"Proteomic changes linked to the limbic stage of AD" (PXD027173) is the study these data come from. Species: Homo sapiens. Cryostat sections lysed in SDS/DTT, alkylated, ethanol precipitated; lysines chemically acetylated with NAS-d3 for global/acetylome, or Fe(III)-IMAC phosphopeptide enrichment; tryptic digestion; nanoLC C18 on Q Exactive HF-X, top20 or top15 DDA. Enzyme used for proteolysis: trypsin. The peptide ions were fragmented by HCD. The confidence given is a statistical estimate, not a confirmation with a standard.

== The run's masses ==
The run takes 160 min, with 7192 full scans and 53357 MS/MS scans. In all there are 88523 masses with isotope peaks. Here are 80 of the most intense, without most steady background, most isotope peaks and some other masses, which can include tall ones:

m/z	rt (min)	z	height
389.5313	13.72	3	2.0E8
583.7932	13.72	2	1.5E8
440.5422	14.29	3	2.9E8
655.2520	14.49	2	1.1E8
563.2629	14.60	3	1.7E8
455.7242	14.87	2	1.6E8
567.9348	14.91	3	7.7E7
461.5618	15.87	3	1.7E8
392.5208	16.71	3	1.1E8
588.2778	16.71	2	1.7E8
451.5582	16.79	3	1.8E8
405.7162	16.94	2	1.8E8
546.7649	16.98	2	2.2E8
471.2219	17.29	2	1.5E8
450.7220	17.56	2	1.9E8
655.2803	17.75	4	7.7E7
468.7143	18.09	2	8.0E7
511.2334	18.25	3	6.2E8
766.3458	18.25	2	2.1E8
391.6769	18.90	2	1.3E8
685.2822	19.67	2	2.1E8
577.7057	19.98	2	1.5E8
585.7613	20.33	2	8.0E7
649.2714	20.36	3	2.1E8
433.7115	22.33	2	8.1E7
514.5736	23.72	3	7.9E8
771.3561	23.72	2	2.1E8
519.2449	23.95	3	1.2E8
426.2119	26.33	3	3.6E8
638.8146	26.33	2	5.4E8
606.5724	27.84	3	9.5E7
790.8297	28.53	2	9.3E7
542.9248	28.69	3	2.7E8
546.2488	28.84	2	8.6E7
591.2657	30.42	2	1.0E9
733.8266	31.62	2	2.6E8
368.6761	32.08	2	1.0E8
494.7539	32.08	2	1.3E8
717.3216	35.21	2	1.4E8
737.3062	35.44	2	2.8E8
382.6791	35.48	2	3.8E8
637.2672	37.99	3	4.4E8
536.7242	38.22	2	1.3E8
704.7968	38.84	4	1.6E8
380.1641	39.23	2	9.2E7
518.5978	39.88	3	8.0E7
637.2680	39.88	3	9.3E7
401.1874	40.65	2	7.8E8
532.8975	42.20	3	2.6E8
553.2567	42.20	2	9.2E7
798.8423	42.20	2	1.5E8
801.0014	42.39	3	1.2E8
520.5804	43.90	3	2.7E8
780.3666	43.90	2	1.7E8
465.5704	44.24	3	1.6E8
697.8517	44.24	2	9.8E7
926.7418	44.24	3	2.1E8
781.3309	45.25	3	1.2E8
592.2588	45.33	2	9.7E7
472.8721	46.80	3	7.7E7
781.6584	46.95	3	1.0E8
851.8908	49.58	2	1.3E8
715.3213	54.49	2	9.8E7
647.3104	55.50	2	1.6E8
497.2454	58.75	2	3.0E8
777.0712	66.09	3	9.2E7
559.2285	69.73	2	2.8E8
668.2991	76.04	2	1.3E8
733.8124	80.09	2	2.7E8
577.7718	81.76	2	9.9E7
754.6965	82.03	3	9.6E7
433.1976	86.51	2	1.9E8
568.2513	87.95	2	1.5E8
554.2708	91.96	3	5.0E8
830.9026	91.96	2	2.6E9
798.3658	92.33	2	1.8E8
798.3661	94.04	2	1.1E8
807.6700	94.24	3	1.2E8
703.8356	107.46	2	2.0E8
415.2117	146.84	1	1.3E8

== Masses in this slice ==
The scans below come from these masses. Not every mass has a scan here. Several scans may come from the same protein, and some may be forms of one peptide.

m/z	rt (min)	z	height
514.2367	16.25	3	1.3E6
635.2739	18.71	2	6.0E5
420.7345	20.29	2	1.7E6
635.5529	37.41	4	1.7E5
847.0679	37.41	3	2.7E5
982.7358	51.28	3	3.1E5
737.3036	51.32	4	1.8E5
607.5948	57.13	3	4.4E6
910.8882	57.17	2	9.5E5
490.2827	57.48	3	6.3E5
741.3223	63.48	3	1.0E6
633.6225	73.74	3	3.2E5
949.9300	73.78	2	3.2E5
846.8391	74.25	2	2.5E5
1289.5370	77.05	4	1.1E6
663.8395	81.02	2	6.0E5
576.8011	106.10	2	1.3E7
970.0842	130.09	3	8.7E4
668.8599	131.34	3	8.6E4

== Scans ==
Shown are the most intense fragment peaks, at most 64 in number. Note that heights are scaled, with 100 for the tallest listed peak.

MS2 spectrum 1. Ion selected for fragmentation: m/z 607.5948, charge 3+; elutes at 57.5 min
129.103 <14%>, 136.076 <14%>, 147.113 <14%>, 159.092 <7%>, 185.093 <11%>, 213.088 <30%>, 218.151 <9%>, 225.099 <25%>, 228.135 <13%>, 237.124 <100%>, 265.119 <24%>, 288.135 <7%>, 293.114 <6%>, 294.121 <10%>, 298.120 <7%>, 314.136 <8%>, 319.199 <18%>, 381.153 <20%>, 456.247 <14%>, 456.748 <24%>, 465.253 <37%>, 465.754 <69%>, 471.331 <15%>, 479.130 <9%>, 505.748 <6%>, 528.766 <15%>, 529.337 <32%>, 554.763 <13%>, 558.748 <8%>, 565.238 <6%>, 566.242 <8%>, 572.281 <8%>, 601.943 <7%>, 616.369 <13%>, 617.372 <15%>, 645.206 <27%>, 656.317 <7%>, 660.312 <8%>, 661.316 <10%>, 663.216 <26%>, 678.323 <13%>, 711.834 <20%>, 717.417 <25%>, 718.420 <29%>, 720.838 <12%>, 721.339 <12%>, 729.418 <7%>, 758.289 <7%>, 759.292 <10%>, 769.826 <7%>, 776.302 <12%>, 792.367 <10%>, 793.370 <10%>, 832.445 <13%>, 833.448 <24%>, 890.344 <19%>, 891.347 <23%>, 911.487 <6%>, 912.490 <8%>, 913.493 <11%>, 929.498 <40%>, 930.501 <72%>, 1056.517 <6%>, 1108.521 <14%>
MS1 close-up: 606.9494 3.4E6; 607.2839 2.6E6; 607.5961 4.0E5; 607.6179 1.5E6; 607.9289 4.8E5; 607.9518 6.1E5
Proposed sequence: TYEWSS[Phospho]EEEEPVKK
Est. probability: 85%
Other candidates: -
Marked peaks:
y1-H2O+: 129.10
imm(Y): 136.08
y1+: 147.11
imm(W): 159.09
a2+: 237.12
b2+: 265.12
y4+: 471.33
y9-H3PO4++: 528.77
y10-H3PO4++: 572.28
y6+: 729.42
y12-H2O++: 769.83
y9-H3PO4+: 1056.52

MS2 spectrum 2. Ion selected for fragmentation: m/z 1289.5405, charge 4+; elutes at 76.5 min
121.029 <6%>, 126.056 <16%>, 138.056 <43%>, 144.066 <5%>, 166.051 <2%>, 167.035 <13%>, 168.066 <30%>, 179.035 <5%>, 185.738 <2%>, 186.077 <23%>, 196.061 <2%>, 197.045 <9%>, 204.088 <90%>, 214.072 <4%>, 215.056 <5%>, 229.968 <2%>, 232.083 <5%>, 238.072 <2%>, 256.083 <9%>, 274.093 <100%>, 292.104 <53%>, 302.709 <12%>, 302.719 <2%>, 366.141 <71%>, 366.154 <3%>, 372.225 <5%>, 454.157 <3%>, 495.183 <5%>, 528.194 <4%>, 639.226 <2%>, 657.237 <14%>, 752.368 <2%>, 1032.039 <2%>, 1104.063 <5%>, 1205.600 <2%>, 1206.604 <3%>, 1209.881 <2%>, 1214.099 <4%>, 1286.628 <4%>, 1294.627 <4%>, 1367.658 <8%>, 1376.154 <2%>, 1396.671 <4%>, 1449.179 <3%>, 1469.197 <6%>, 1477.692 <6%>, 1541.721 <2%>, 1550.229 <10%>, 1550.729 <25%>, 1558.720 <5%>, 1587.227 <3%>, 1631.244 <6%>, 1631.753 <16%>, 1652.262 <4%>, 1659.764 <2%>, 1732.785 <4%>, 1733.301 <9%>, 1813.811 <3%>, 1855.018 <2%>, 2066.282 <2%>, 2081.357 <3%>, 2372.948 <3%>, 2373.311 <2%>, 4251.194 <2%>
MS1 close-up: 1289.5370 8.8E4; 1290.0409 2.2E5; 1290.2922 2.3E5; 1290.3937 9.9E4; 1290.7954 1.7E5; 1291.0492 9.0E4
Proposed sequence: not identified

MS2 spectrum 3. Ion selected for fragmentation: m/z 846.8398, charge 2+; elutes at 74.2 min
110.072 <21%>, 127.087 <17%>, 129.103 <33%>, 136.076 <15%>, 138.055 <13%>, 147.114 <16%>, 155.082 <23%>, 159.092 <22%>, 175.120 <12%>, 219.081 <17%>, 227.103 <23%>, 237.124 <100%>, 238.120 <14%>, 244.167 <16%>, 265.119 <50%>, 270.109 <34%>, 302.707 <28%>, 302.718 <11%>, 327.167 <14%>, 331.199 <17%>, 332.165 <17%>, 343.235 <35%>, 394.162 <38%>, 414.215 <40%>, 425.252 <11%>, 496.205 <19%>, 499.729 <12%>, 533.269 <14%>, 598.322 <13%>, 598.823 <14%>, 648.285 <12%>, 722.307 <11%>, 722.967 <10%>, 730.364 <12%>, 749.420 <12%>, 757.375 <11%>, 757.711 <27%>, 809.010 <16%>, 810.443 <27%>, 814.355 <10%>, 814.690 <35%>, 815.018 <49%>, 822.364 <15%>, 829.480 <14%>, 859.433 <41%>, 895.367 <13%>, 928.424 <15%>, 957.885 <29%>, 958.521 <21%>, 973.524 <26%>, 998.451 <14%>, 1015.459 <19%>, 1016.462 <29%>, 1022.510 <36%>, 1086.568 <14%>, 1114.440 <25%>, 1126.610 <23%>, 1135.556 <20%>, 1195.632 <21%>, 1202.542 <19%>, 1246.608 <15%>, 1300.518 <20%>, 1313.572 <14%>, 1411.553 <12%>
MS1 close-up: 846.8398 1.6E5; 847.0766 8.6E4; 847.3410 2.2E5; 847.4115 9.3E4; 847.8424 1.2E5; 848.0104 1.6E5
Relative to scan 1, this peptide measures about 128.10 Da lighter. Recurring here: that scan's b2+ and y1+. Shifted by that mass: scan 1's y4+ to 343.24 (y3+ here).
Proposed sequence: TYEWSS[Phospho]EEEEPVK
Est. probability: 80%
Other candidates: TYEWS[Phospho]SEEEEPVK, 15%
Too few site-determining ions to place the modification firmly.
Marked peaks for the first candidate:
y1-H2O+: 129.10
imm(Y): 136.08
y1+: 147.11
imm(W): 159.09
a2+: 237.12
b2+: 265.12
y3+: 343.24
b3+: 394.16
y6+: 730.36
y8-H3PO4+: 928.42
y9-H3PO4+: 1015.46

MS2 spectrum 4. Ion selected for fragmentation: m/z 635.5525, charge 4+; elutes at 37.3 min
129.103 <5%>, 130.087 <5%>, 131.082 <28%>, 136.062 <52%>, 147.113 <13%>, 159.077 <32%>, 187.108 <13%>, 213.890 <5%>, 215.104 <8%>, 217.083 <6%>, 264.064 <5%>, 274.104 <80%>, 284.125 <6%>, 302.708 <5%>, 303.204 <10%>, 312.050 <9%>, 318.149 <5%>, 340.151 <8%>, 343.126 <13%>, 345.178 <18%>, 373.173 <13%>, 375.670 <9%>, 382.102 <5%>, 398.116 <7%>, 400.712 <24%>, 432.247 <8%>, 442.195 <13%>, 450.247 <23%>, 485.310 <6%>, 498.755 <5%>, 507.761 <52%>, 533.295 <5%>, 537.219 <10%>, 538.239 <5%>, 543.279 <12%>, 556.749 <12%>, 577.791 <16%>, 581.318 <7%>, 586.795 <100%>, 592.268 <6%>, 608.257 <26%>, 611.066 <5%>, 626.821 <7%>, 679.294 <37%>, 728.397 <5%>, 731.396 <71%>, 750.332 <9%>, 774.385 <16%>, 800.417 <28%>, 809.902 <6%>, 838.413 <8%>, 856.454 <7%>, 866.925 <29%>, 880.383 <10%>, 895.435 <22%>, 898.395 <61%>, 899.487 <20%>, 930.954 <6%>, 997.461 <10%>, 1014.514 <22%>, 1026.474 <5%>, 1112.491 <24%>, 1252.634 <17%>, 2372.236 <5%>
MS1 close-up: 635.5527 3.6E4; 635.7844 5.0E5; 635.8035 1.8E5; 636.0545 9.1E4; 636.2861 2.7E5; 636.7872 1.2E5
Proposed sequence: RAS[Phospho]AAAAAGGGATGHPGGGQGAENPAGLK
Est. probability: 90%
Other candidates: -
Marked peaks:
y1-H2O+: 129.10
y1-NH3+: 130.09
y1+: 147.11
b7++: 340.15
b8++: 375.67
y5+: 485.31
b5+: 537.22
b13-H2O++: 538.24
b7-H3PO4+: 581.32
b6+: 608.26
y14++: 626.82
b7+: 679.29
y7+: 728.40
b8+: 750.33
y17++: 774.39
y18++: 809.90
y19++: 838.41
y9+: 856.45
y20++: 866.93
y21++: 895.44
y22++: 930.95
y14+: 1252.63

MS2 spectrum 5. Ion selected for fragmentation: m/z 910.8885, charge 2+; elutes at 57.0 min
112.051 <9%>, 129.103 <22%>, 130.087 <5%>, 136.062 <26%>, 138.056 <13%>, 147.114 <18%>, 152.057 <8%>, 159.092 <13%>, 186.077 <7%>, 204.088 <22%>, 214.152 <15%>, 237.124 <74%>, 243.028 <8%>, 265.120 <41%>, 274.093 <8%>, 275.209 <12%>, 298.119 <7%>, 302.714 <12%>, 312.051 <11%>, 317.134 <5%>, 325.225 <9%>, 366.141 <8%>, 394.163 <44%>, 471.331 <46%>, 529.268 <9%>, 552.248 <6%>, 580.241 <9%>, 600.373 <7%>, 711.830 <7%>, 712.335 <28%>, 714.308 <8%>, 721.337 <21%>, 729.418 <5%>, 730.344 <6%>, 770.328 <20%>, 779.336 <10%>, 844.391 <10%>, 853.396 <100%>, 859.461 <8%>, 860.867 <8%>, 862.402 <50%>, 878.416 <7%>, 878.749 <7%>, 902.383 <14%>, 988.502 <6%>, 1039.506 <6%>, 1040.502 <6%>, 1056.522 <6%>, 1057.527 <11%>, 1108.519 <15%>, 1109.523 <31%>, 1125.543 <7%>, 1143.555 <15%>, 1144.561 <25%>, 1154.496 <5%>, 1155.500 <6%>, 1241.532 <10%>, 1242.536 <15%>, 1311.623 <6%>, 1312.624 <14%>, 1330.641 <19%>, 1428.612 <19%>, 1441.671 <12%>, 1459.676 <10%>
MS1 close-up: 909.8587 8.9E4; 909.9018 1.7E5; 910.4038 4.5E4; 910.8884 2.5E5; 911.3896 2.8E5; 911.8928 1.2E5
Same neutral mass as scan 1, in a different charge state. Recurring here: scan 1's b2+, y1+, y4+ and y6+.
Proposed sequence: TYEWSS[Phospho]EEEEPVKK
Est. probability: 95%
Other candidates: -
Marked peaks:
y1-H2O+: 129.10
y1-NH3+: 130.09
y1+: 147.11
imm(W): 159.09
a2+: 237.12
b2+: 265.12
y2+: 275.21
internal PVK: 325.23
b3+: 394.16
y4+: 471.33
a4+: 552.25
b4+: 580.24
y5+: 600.37
y11++: 714.31
y6+: 729.42
p-NH3++: 902.38
y9-H3PO4+: 1056.52
y10-H3PO4+: 1143.56
y9+: 1154.50
y9+ isotope: 1155.50
y10+: 1241.53

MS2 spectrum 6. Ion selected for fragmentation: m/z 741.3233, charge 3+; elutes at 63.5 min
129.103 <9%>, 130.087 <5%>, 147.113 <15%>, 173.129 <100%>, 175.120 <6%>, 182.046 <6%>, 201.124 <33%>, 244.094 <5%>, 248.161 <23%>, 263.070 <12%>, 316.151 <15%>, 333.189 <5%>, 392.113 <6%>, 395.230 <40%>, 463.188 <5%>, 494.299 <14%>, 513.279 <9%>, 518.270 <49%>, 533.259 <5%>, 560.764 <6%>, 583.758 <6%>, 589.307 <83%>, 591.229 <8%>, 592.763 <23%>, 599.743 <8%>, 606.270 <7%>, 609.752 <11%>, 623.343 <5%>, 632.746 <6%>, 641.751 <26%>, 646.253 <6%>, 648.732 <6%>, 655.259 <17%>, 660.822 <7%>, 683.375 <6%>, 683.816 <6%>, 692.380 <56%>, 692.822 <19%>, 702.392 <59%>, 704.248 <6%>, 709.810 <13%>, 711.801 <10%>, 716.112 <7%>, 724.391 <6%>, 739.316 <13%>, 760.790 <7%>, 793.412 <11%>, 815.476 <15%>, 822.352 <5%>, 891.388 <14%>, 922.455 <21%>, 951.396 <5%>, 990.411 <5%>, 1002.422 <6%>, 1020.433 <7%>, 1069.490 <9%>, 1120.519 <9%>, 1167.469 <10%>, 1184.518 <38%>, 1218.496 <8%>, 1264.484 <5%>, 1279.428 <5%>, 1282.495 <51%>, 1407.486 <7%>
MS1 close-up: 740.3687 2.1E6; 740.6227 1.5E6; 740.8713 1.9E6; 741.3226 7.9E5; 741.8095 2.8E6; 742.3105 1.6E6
Proposed sequence: S[Phospho]RTSVQT[Phospho]EDDQLIAGQSAR
Est. probability: 40%
Other candidates: SRTS[Phospho]VQT[Phospho]EDDQLIAGQSAR, 40%; SRT[Phospho]SVQT[Phospho]EDDQLIAGQSAR, 15%
Too few site-determining ions to place the modification firmly.
Marked peaks for the first candidate:
y1+: 175.12
y3+: 333.19
b5-H3PO4+: 513.28
y5+: 518.27
y6+: 589.31
b10-H3PO4++: 591.23
b11-H3PO4++: 655.26
y7+: 702.39
b11++: 704.25
b12-H3PO4++: 711.80
b6+: 739.32
b12++: 760.79
y8+: 815.48
b7-H3PO4+: 822.35
b8-H3PO4+: 951.40
b10+: 1279.43
b11+: 1407.49

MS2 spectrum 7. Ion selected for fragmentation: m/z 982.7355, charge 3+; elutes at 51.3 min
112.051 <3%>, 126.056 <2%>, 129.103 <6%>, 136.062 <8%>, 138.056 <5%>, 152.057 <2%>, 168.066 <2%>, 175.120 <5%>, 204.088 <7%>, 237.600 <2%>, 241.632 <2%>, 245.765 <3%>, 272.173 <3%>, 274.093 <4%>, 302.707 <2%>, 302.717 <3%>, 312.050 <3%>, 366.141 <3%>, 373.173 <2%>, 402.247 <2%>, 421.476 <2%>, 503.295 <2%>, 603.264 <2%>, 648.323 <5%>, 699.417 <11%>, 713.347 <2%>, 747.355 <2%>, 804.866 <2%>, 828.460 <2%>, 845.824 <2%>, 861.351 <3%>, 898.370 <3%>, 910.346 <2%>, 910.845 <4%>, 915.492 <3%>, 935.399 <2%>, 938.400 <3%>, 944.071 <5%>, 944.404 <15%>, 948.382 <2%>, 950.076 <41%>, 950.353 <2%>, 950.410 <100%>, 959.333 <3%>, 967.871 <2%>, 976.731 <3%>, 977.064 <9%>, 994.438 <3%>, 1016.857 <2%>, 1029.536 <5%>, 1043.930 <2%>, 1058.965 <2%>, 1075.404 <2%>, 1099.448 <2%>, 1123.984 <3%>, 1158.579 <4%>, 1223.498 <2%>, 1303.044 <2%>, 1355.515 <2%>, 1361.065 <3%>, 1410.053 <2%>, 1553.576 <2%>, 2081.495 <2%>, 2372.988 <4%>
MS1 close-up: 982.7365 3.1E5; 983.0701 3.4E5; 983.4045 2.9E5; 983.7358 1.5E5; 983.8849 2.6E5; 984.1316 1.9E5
Proposed sequence: KDEETEESEYDS[Phospho]EHENSEPVTNIR
Est. probability: 99%
Other candidates: -
Marked peaks:
y1+: 175.12
b3+: 373.17
y3+: 402.25
y4+: 503.30
b5+: 603.26
y11++: 648.32
y6+: 699.42
y13-H3PO4++: 747.36
y14-H3PO4++: 804.87
y7+: 828.46
b14-H3PO4++: 845.82
b7+: 861.35
b15-H3PO4++: 910.35
y8+: 915.49
b8+: 948.38
p-H3PO4+++: 950.08
p-H3PO4+++ isotope: 950.41
b15++: 959.33
p-H2O+++: 976.73
p-NH3+++: 977.06
y17-H3PO4++: 994.44
y9+: 1029.54
y18-H3PO4++: 1058.97
b18-H3PO4++: 1075.40
y10+: 1158.58
y22-H3PO4++: 1303.04
b11+: 1355.52
b13-H3PO4+: 1553.58

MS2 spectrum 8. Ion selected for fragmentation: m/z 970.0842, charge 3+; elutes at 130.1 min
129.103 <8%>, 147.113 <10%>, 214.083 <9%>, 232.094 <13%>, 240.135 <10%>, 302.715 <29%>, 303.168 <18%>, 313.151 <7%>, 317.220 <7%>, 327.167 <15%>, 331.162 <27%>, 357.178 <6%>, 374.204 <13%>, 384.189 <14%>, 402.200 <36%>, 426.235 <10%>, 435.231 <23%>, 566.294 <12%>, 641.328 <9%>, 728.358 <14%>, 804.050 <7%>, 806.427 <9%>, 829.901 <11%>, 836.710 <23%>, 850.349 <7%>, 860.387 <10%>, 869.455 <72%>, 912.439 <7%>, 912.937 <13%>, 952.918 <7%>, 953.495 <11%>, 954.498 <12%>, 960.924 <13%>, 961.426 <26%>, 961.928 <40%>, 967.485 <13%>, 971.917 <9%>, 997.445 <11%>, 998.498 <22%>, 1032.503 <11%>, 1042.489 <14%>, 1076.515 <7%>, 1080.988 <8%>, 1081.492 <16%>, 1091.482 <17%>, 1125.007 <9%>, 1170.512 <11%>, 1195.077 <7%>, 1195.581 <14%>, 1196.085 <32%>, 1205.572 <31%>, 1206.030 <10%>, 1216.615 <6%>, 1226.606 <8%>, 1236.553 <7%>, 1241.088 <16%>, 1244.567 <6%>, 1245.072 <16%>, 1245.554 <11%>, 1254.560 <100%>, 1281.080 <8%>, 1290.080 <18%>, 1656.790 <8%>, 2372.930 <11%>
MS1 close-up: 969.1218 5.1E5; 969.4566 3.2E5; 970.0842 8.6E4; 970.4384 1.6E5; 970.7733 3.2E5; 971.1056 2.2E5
Proposed sequence: AGSPLC[Carbamidomethyl]NSNLQDS[Phospho]EEDIEPSYSLFR
Est. probability: 55%
Other candidates: -
Marked peaks:
b4+: 313.15
b5+: 426.24
y7++: 435.23
y7+: 869.46
b10-NH3+: 997.45
y8+: 998.50
y10+: 1226.61

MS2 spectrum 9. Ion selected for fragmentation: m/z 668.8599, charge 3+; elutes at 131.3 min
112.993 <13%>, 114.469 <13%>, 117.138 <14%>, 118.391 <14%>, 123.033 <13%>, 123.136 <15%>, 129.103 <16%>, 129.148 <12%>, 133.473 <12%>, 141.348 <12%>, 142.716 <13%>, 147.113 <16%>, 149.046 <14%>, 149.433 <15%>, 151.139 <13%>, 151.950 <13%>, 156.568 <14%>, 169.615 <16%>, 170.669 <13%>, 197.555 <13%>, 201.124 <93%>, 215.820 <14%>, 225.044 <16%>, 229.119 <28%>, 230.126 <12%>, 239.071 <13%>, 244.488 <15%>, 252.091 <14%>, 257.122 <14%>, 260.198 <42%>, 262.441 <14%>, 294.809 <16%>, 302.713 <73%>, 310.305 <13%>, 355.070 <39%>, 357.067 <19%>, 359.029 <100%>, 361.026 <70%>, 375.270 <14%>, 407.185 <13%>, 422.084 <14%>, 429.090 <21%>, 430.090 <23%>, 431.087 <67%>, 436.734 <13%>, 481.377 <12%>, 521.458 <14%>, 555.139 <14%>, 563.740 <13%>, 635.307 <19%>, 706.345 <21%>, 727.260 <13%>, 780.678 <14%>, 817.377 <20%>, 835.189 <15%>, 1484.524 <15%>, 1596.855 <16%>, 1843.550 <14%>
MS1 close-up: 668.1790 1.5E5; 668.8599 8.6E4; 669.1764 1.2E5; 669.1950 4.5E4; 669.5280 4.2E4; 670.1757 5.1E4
Proposed sequence: none found

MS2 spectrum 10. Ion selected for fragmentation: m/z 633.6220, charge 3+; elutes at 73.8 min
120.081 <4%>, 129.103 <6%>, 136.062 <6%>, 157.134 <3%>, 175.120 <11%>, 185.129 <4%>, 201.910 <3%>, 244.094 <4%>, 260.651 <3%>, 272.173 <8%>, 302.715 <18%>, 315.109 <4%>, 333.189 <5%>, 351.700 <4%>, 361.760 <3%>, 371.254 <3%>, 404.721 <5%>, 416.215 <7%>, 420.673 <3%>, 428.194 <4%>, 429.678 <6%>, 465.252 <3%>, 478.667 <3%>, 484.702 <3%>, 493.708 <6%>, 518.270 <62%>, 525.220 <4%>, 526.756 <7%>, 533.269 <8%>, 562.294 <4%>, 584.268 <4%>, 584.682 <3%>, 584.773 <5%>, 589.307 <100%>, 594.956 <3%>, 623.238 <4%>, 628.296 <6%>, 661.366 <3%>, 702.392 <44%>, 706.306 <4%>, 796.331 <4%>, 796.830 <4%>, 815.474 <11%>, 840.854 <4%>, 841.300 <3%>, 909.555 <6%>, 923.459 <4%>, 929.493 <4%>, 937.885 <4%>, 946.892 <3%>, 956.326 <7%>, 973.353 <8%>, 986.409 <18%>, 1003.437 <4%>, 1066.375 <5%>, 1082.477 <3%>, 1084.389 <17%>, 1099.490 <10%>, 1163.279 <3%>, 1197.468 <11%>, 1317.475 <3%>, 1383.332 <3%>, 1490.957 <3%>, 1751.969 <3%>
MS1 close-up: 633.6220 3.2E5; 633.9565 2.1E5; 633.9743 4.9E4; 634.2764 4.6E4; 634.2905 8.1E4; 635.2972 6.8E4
Proposed sequence: TSVQT[Phospho]EDDQLIAGQSAR
Est. probability: 90%
Other candidates: T[Phospho]SVQTEDDQLIAGQSAR, 5%
Too few site-determining ions to place the modification firmly.
Marked peaks for the first candidate:
internal IA-CO: 157.13
y1+: 175.12
internal IA: 185.13
internal DQ: 244.09
y3+: 333.19
y7++: 351.70
b4+: 416.22
y5+: 518.27
y6+: 589.31
b6-H3PO4+: 628.30
y7+: 702.39
y8+: 815.47
b7+: 841.30
b8+: 956.33
b9-H3PO4+: 986.41
b9-H2O+: 1066.38
b9+: 1084.39
b10-H3PO4+: 1099.49
b10+: 1197.47

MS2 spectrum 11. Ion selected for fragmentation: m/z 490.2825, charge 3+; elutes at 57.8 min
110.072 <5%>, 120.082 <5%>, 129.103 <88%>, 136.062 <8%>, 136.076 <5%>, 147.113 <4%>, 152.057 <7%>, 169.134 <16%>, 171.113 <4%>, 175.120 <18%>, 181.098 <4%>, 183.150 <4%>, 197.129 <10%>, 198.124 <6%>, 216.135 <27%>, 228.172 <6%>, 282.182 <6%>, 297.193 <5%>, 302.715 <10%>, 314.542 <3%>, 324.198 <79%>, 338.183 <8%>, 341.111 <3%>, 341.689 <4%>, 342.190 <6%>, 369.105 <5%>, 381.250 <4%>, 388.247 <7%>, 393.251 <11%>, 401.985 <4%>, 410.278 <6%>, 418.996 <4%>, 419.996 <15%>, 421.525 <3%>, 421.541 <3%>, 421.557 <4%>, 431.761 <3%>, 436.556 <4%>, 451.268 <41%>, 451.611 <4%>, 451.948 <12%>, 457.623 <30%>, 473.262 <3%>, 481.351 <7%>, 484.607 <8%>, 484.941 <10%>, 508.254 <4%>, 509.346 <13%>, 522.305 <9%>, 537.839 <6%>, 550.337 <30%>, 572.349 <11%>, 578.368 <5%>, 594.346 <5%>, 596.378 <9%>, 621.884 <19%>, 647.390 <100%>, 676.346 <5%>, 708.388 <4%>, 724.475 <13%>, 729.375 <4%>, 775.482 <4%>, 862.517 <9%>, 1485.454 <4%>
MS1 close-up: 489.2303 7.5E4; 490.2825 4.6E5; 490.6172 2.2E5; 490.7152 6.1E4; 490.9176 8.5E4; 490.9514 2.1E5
Proposed sequence: KVS[Phospho]IVSKPVLYR
Est. probability: 99%
Other candidates: -
Marked peaks:
imm(Y): 136.08
internal PV-CO: 169.13
y1+: 175.12
internal PV: 197.13
internal SK-H2O: 198.12
internal SK: 216.14
b2+: 228.17
b3-H3PO4+: 297.19
y5++: 324.20
y2+: 338.18
y6++: 388.25
b4-H3PO4+: 410.28
y7++: 431.76
y3+: 451.27
p-H3PO4+++: 457.62
p-NH3+++: 484.61
p-NH3+++ isotope: 484.94
b4+: 508.25
b5-H3PO4+: 509.35
y9++: 537.84
y4+: 550.34
y10-H3PO4++: 572.35
b6-H3PO4+: 596.38
y11-H3PO4++: 621.88
y5+: 647.39
b6-H2O+: 676.35
b7-H3PO4+: 724.48
y6+: 775.48
y7+: 862.52

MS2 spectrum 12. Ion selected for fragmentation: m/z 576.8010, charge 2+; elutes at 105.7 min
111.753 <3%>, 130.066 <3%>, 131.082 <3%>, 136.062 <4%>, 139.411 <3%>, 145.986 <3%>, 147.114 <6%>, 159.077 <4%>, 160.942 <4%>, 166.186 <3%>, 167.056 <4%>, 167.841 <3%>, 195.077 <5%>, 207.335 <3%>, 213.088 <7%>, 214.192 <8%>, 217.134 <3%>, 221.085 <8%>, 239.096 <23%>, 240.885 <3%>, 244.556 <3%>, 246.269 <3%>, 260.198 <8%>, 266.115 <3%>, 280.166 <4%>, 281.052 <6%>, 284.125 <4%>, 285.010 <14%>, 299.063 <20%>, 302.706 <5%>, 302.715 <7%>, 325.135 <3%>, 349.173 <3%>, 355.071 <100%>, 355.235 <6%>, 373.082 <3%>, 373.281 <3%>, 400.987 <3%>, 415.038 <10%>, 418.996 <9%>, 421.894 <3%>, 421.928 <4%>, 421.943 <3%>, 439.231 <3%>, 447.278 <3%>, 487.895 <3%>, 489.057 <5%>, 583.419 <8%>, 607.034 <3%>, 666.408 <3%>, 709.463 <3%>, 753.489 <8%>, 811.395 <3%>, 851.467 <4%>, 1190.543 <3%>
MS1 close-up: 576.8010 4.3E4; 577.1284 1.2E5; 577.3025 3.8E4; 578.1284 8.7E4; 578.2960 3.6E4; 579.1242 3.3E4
Proposed sequence: [Acetyl]-TSATS[Phospho]PIILK
Est. probability: 75%
Other candidates: [Acetyl]-TSAT[Phospho]SPIILK, 15%
Too few site-determining ions to place the modification firmly.
Marked peaks for the first candidate:
y1+: 147.11
b2-H2O+: 213.09
y2+: 260.20
b3-H2O+: 284.13
y3+: 373.28
y5+: 583.42
y7-H3PO4+: 753.49
y7+: 851.47

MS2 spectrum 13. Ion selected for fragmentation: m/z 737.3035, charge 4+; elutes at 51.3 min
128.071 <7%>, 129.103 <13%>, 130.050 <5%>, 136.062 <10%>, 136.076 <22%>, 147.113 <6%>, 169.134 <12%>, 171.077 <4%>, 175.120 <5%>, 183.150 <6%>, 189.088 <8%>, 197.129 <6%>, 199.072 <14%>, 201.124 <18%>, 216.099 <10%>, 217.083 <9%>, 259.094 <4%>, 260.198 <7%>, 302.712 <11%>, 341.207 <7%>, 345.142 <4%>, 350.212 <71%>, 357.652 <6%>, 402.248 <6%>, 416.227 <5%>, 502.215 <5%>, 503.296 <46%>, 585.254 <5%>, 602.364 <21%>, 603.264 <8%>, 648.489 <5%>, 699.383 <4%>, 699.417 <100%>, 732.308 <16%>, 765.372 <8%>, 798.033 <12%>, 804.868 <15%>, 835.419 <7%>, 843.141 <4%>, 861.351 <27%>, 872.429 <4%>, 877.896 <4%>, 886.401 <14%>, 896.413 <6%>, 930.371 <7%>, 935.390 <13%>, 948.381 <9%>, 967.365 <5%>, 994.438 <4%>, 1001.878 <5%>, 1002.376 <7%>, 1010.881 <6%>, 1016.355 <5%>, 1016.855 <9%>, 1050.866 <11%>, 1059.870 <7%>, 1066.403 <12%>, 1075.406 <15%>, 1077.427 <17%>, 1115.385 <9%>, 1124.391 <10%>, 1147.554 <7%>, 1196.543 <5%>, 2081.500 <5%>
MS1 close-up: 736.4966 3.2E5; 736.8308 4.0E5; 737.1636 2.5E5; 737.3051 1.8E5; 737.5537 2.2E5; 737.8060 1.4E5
The same neutral mass as scan 7, at another charge and at about the same time. Shared peaks include scan 7's b5+, b7+, b8+, y1+, y3+, y4+ and y6+.
Proposed sequence: KDEETEESEYDS[Phospho]EHENSEPVTNIR
Est. probability: 98%
Other candidates: -
Marked peaks:
imm(Y): 136.08
internal PV-CO: 169.13
y1+: 175.12
internal ES-CO: 189.09
internal PV: 197.13
internal ES-H2O: 199.07
internal VT: 201.12
internal TN: 216.10
internal ES: 217.08
internal EE: 259.09
y6-H2O++: 341.21
y6++: 350.21
b6-H2O++: 357.65
y3+: 402.25
b4+: 502.22
y4+: 503.30
b5-H2O+: 585.25
y5+: 602.36
b5+: 603.26
y6+: 699.42
b6+: 732.31
y14-H3PO4++: 804.87
b7+: 861.35
y15-H3PO4++: 886.40
b8-H2O+: 930.37
y15++: 935.39
b8+: 948.38
b16-H3PO4++: 967.37
y17-H3PO4++: 994.44
b17-H3PO4++: 1010.88
b16++: 1016.36
b16++ isotope: 1016.86
b17-H2O++: 1050.87
b17++: 1059.87
b18-H3PO4++: 1075.41
b9+: 1077.43
b18-H2O++: 1115.39
b18++: 1124.39

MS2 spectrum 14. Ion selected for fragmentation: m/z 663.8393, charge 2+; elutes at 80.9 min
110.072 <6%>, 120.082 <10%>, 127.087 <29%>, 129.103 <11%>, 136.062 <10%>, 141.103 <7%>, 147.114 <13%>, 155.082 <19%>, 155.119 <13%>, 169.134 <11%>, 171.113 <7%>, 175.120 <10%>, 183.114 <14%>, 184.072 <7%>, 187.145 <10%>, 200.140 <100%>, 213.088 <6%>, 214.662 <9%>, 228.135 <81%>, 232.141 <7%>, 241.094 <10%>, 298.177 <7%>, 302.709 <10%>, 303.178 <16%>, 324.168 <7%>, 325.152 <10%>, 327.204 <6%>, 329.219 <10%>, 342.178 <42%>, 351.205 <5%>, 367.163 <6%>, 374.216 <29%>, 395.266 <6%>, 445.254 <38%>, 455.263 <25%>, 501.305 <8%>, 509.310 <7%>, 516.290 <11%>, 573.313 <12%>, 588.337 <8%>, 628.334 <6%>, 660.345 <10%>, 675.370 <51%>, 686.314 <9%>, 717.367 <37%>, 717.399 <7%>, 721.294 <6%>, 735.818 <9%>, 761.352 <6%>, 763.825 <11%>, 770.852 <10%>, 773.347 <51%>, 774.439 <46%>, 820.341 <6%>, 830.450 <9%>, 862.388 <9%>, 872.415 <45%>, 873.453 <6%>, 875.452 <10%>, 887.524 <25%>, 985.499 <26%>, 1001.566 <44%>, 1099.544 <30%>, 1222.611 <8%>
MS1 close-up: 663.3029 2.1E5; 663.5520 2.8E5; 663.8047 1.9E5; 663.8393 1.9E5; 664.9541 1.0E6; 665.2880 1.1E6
Proposed sequence: NLNLVSSTAS[Phospho]IK
Est. probability: 90%
Other candidates: NLNLVSST[Phospho]ASIK, 5%
Too few site-determining ions to place the modification firmly.
Marked peaks for the first candidate:
y1-H2O+: 129.10
y1+: 147.11
a2+: 200.14
b2+: 228.14
b3-H2O+: 324.17
b3-NH3+: 325.15
internal NLV: 327.20
y3-H3PO4+: 329.22
b3+: 342.18
b4+: 455.26
y5-H3PO4+: 501.31
y6-H3PO4+: 588.34
y7-H3PO4+: 675.37
y6+: 686.31
y7+: 773.35
y8-H3PO4+: 774.44
y8+: 872.42
y9-H3PO4+: 887.52
y9+: 985.50
y10-H3PO4+: 1001.57
y10+: 1099.54

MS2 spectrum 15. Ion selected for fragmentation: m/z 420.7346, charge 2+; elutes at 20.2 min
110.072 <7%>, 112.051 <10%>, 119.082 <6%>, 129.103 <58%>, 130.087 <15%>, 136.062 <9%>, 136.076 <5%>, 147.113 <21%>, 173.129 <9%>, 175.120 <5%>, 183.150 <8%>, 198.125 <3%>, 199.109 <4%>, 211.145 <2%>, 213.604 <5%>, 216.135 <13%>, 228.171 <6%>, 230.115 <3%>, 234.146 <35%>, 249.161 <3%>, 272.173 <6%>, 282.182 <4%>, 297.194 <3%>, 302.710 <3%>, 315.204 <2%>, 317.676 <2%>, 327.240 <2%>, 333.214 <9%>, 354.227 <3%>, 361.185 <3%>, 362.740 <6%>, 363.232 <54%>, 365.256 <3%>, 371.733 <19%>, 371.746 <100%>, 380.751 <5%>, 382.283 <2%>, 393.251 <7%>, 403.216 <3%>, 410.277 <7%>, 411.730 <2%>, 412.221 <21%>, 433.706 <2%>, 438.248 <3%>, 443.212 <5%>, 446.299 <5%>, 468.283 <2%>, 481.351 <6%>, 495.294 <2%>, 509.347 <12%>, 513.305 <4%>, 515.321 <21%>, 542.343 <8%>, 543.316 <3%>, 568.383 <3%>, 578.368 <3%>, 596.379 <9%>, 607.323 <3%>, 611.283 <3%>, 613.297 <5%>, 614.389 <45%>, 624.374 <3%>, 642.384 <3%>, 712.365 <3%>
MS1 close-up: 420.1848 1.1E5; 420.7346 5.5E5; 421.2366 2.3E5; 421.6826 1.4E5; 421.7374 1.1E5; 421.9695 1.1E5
Compared with scan 11, the neutral mass is about 628.37 Da lighter. Recurring here: scan 11's b2+. Shifted by that mass: scan 11's y6+ to 147.11 (y1+ here), y7+ to 234.15 (y2+ here).
Proposed sequence: KVS[Phospho]IVSK
Est. probability: 99%
Other candidates: -
Marked peaks:
y1-H2O+: 129.10
y1-NH3+: 130.09
y1+: 147.11
b2-NH3+: 211.15
y2-H2O+: 216.14
b2+: 228.17
y2+: 234.15
b3-H3PO4+: 297.19
y3-H2O+: 315.20
y3+: 333.21
p-H3PO4++: 371.75
b4-H3PO4+: 410.28
p-H2O++: 411.73
p-NH3++: 412.22
y4+: 446.30
b5-H3PO4+: 509.35
y5-H3PO4+: 515.32
b6-H3PO4+: 596.38
b5+: 607.32
y5+: 613.30
y6-H3PO4+: 614.39
y6+: 712.37

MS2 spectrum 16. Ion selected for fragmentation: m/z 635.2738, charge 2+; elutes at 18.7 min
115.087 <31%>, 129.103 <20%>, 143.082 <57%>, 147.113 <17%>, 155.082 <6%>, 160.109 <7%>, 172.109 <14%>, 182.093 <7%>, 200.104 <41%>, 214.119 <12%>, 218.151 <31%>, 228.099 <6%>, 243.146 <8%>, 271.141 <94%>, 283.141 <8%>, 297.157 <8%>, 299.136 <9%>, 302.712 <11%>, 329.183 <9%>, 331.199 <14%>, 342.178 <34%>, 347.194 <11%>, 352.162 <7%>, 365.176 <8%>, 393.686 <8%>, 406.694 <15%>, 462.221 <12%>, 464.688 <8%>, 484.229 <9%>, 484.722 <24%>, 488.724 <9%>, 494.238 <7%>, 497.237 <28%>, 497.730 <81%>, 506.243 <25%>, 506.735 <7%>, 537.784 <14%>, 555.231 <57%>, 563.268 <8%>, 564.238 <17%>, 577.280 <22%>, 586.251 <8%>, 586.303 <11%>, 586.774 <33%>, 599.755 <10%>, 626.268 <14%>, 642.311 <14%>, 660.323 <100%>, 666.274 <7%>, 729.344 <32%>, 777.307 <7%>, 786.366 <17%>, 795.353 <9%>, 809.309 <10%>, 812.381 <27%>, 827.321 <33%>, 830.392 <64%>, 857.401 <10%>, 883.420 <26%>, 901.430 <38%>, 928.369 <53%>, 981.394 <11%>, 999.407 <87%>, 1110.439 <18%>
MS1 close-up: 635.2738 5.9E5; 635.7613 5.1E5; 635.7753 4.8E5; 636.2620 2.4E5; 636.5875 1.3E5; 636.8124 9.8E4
Proposed sequence: AAQATS[Phospho]PTDEAK
Est. probability: 99%
Other candidates: -
Marked peaks:
a2+: 115.09
y1-H2O+: 129.10
b2+: 143.08
y1+: 147.11
internal AQ-CO: 172.11
internal AQ: 200.10
y2+: 218.15
a3+: 243.15
b3+: 271.14
y3-H2O+: 329.18
b4+: 342.18
y3+: 347.19
y7-H3PO4++: 365.18
y4+: 462.22
y8++: 464.69
y10-H2O++: 555.23
y5+: 563.27
y10++: 564.24
y11++: 599.76
p-H2O++: 626.27
y6-H2O+: 642.31
y6+: 660.32
y7-H3PO4+: 729.34
y7-H2O+: 809.31
y7+: 827.32
y8-H3PO4+: 830.39
y9-H3PO4+: 901.43
y8+: 928.37
y9-H2O+: 981.39
y9+: 999.41
y10-NH3+: 1110.44

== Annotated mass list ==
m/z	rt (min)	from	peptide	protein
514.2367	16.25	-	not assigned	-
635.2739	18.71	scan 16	AAQATS[Phospho]PTDEAK	CTNNA2
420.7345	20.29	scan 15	KVS[Phospho]IVSK	ARHGAP35
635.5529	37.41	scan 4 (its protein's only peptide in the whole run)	RAS[Phospho]AAAAAGGGATGHPGGGQGAENPAGLK	SPAG1 (rests on one peptide)
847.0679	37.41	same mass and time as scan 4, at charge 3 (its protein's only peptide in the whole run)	RAS[Phospho]AAAAAGGGATGHPGGGQGAENPAGLK	SPAG1 (rests on one peptide)
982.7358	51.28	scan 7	KDEETEESEYDS[Phospho]EHENSEPVTNIR	PCM1
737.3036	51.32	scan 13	KDEETEESEYDS[Phospho]EHENSEPVTNIR	PCM1
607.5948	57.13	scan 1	TYEWSS[Phospho]EEEEPVKK	ATL1
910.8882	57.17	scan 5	TYEWSS[Phospho]EEEEPVKK	ATL1
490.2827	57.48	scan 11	KVS[Phospho]IVSKPVLYR	ARHGAP35
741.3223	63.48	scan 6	S[Phospho]RTSVQT[Phospho]EDDQLIAGQSAR (site uncertain)	CTNNA2 (or a close relative)
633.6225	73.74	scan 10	TSVQT[Phospho]EDDQLIAGQSAR (site uncertain)	CTNNA2 (or a close relative)
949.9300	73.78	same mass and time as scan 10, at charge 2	TSVQT[Phospho]EDDQLIAGQSAR (site uncertain)	CTNNA2 (or a close relative)
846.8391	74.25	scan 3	TYEWSS[Phospho]EEEEPVK (site uncertain)	ATL1
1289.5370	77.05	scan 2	not assigned	-
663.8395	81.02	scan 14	NLNLVSSTAS[Phospho]IK (site uncertain)	ARHGAP35
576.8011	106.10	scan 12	[Acetyl]-TSATS[Phospho]PIILK (site uncertain)	CTNNA2
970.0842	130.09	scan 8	AGSPLC[Carbamidomethyl]NSNLQDS[Phospho]EEDIEPSYSLFR (uncertain)	ARHGAP35, if the peptide is right
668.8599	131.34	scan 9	not assigned	-

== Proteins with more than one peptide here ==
- Scans 1, 3 and 5: 2 peptides of Atlastin-1 (ATL1, Q8WXF7). These scans cover residues 18-31 of its 558 residues.
- Scans 6, 10, 12 and 16: 4 peptides of Catenin alpha-2 (CTNNA2, P26232). These scans cover residues 2-11, 257-268 and 651-669 of its 953 residues. 2 of the peptides could also come from a close relative.
- Scans 11, 14 and 15: 3 peptides of Rho GTPase-activating protein 35 (ARHGAP35, Q9NRY4). These scans cover residues 764-775 and 1148-1159 of its 1499 residues. Scan 8 may belong here too.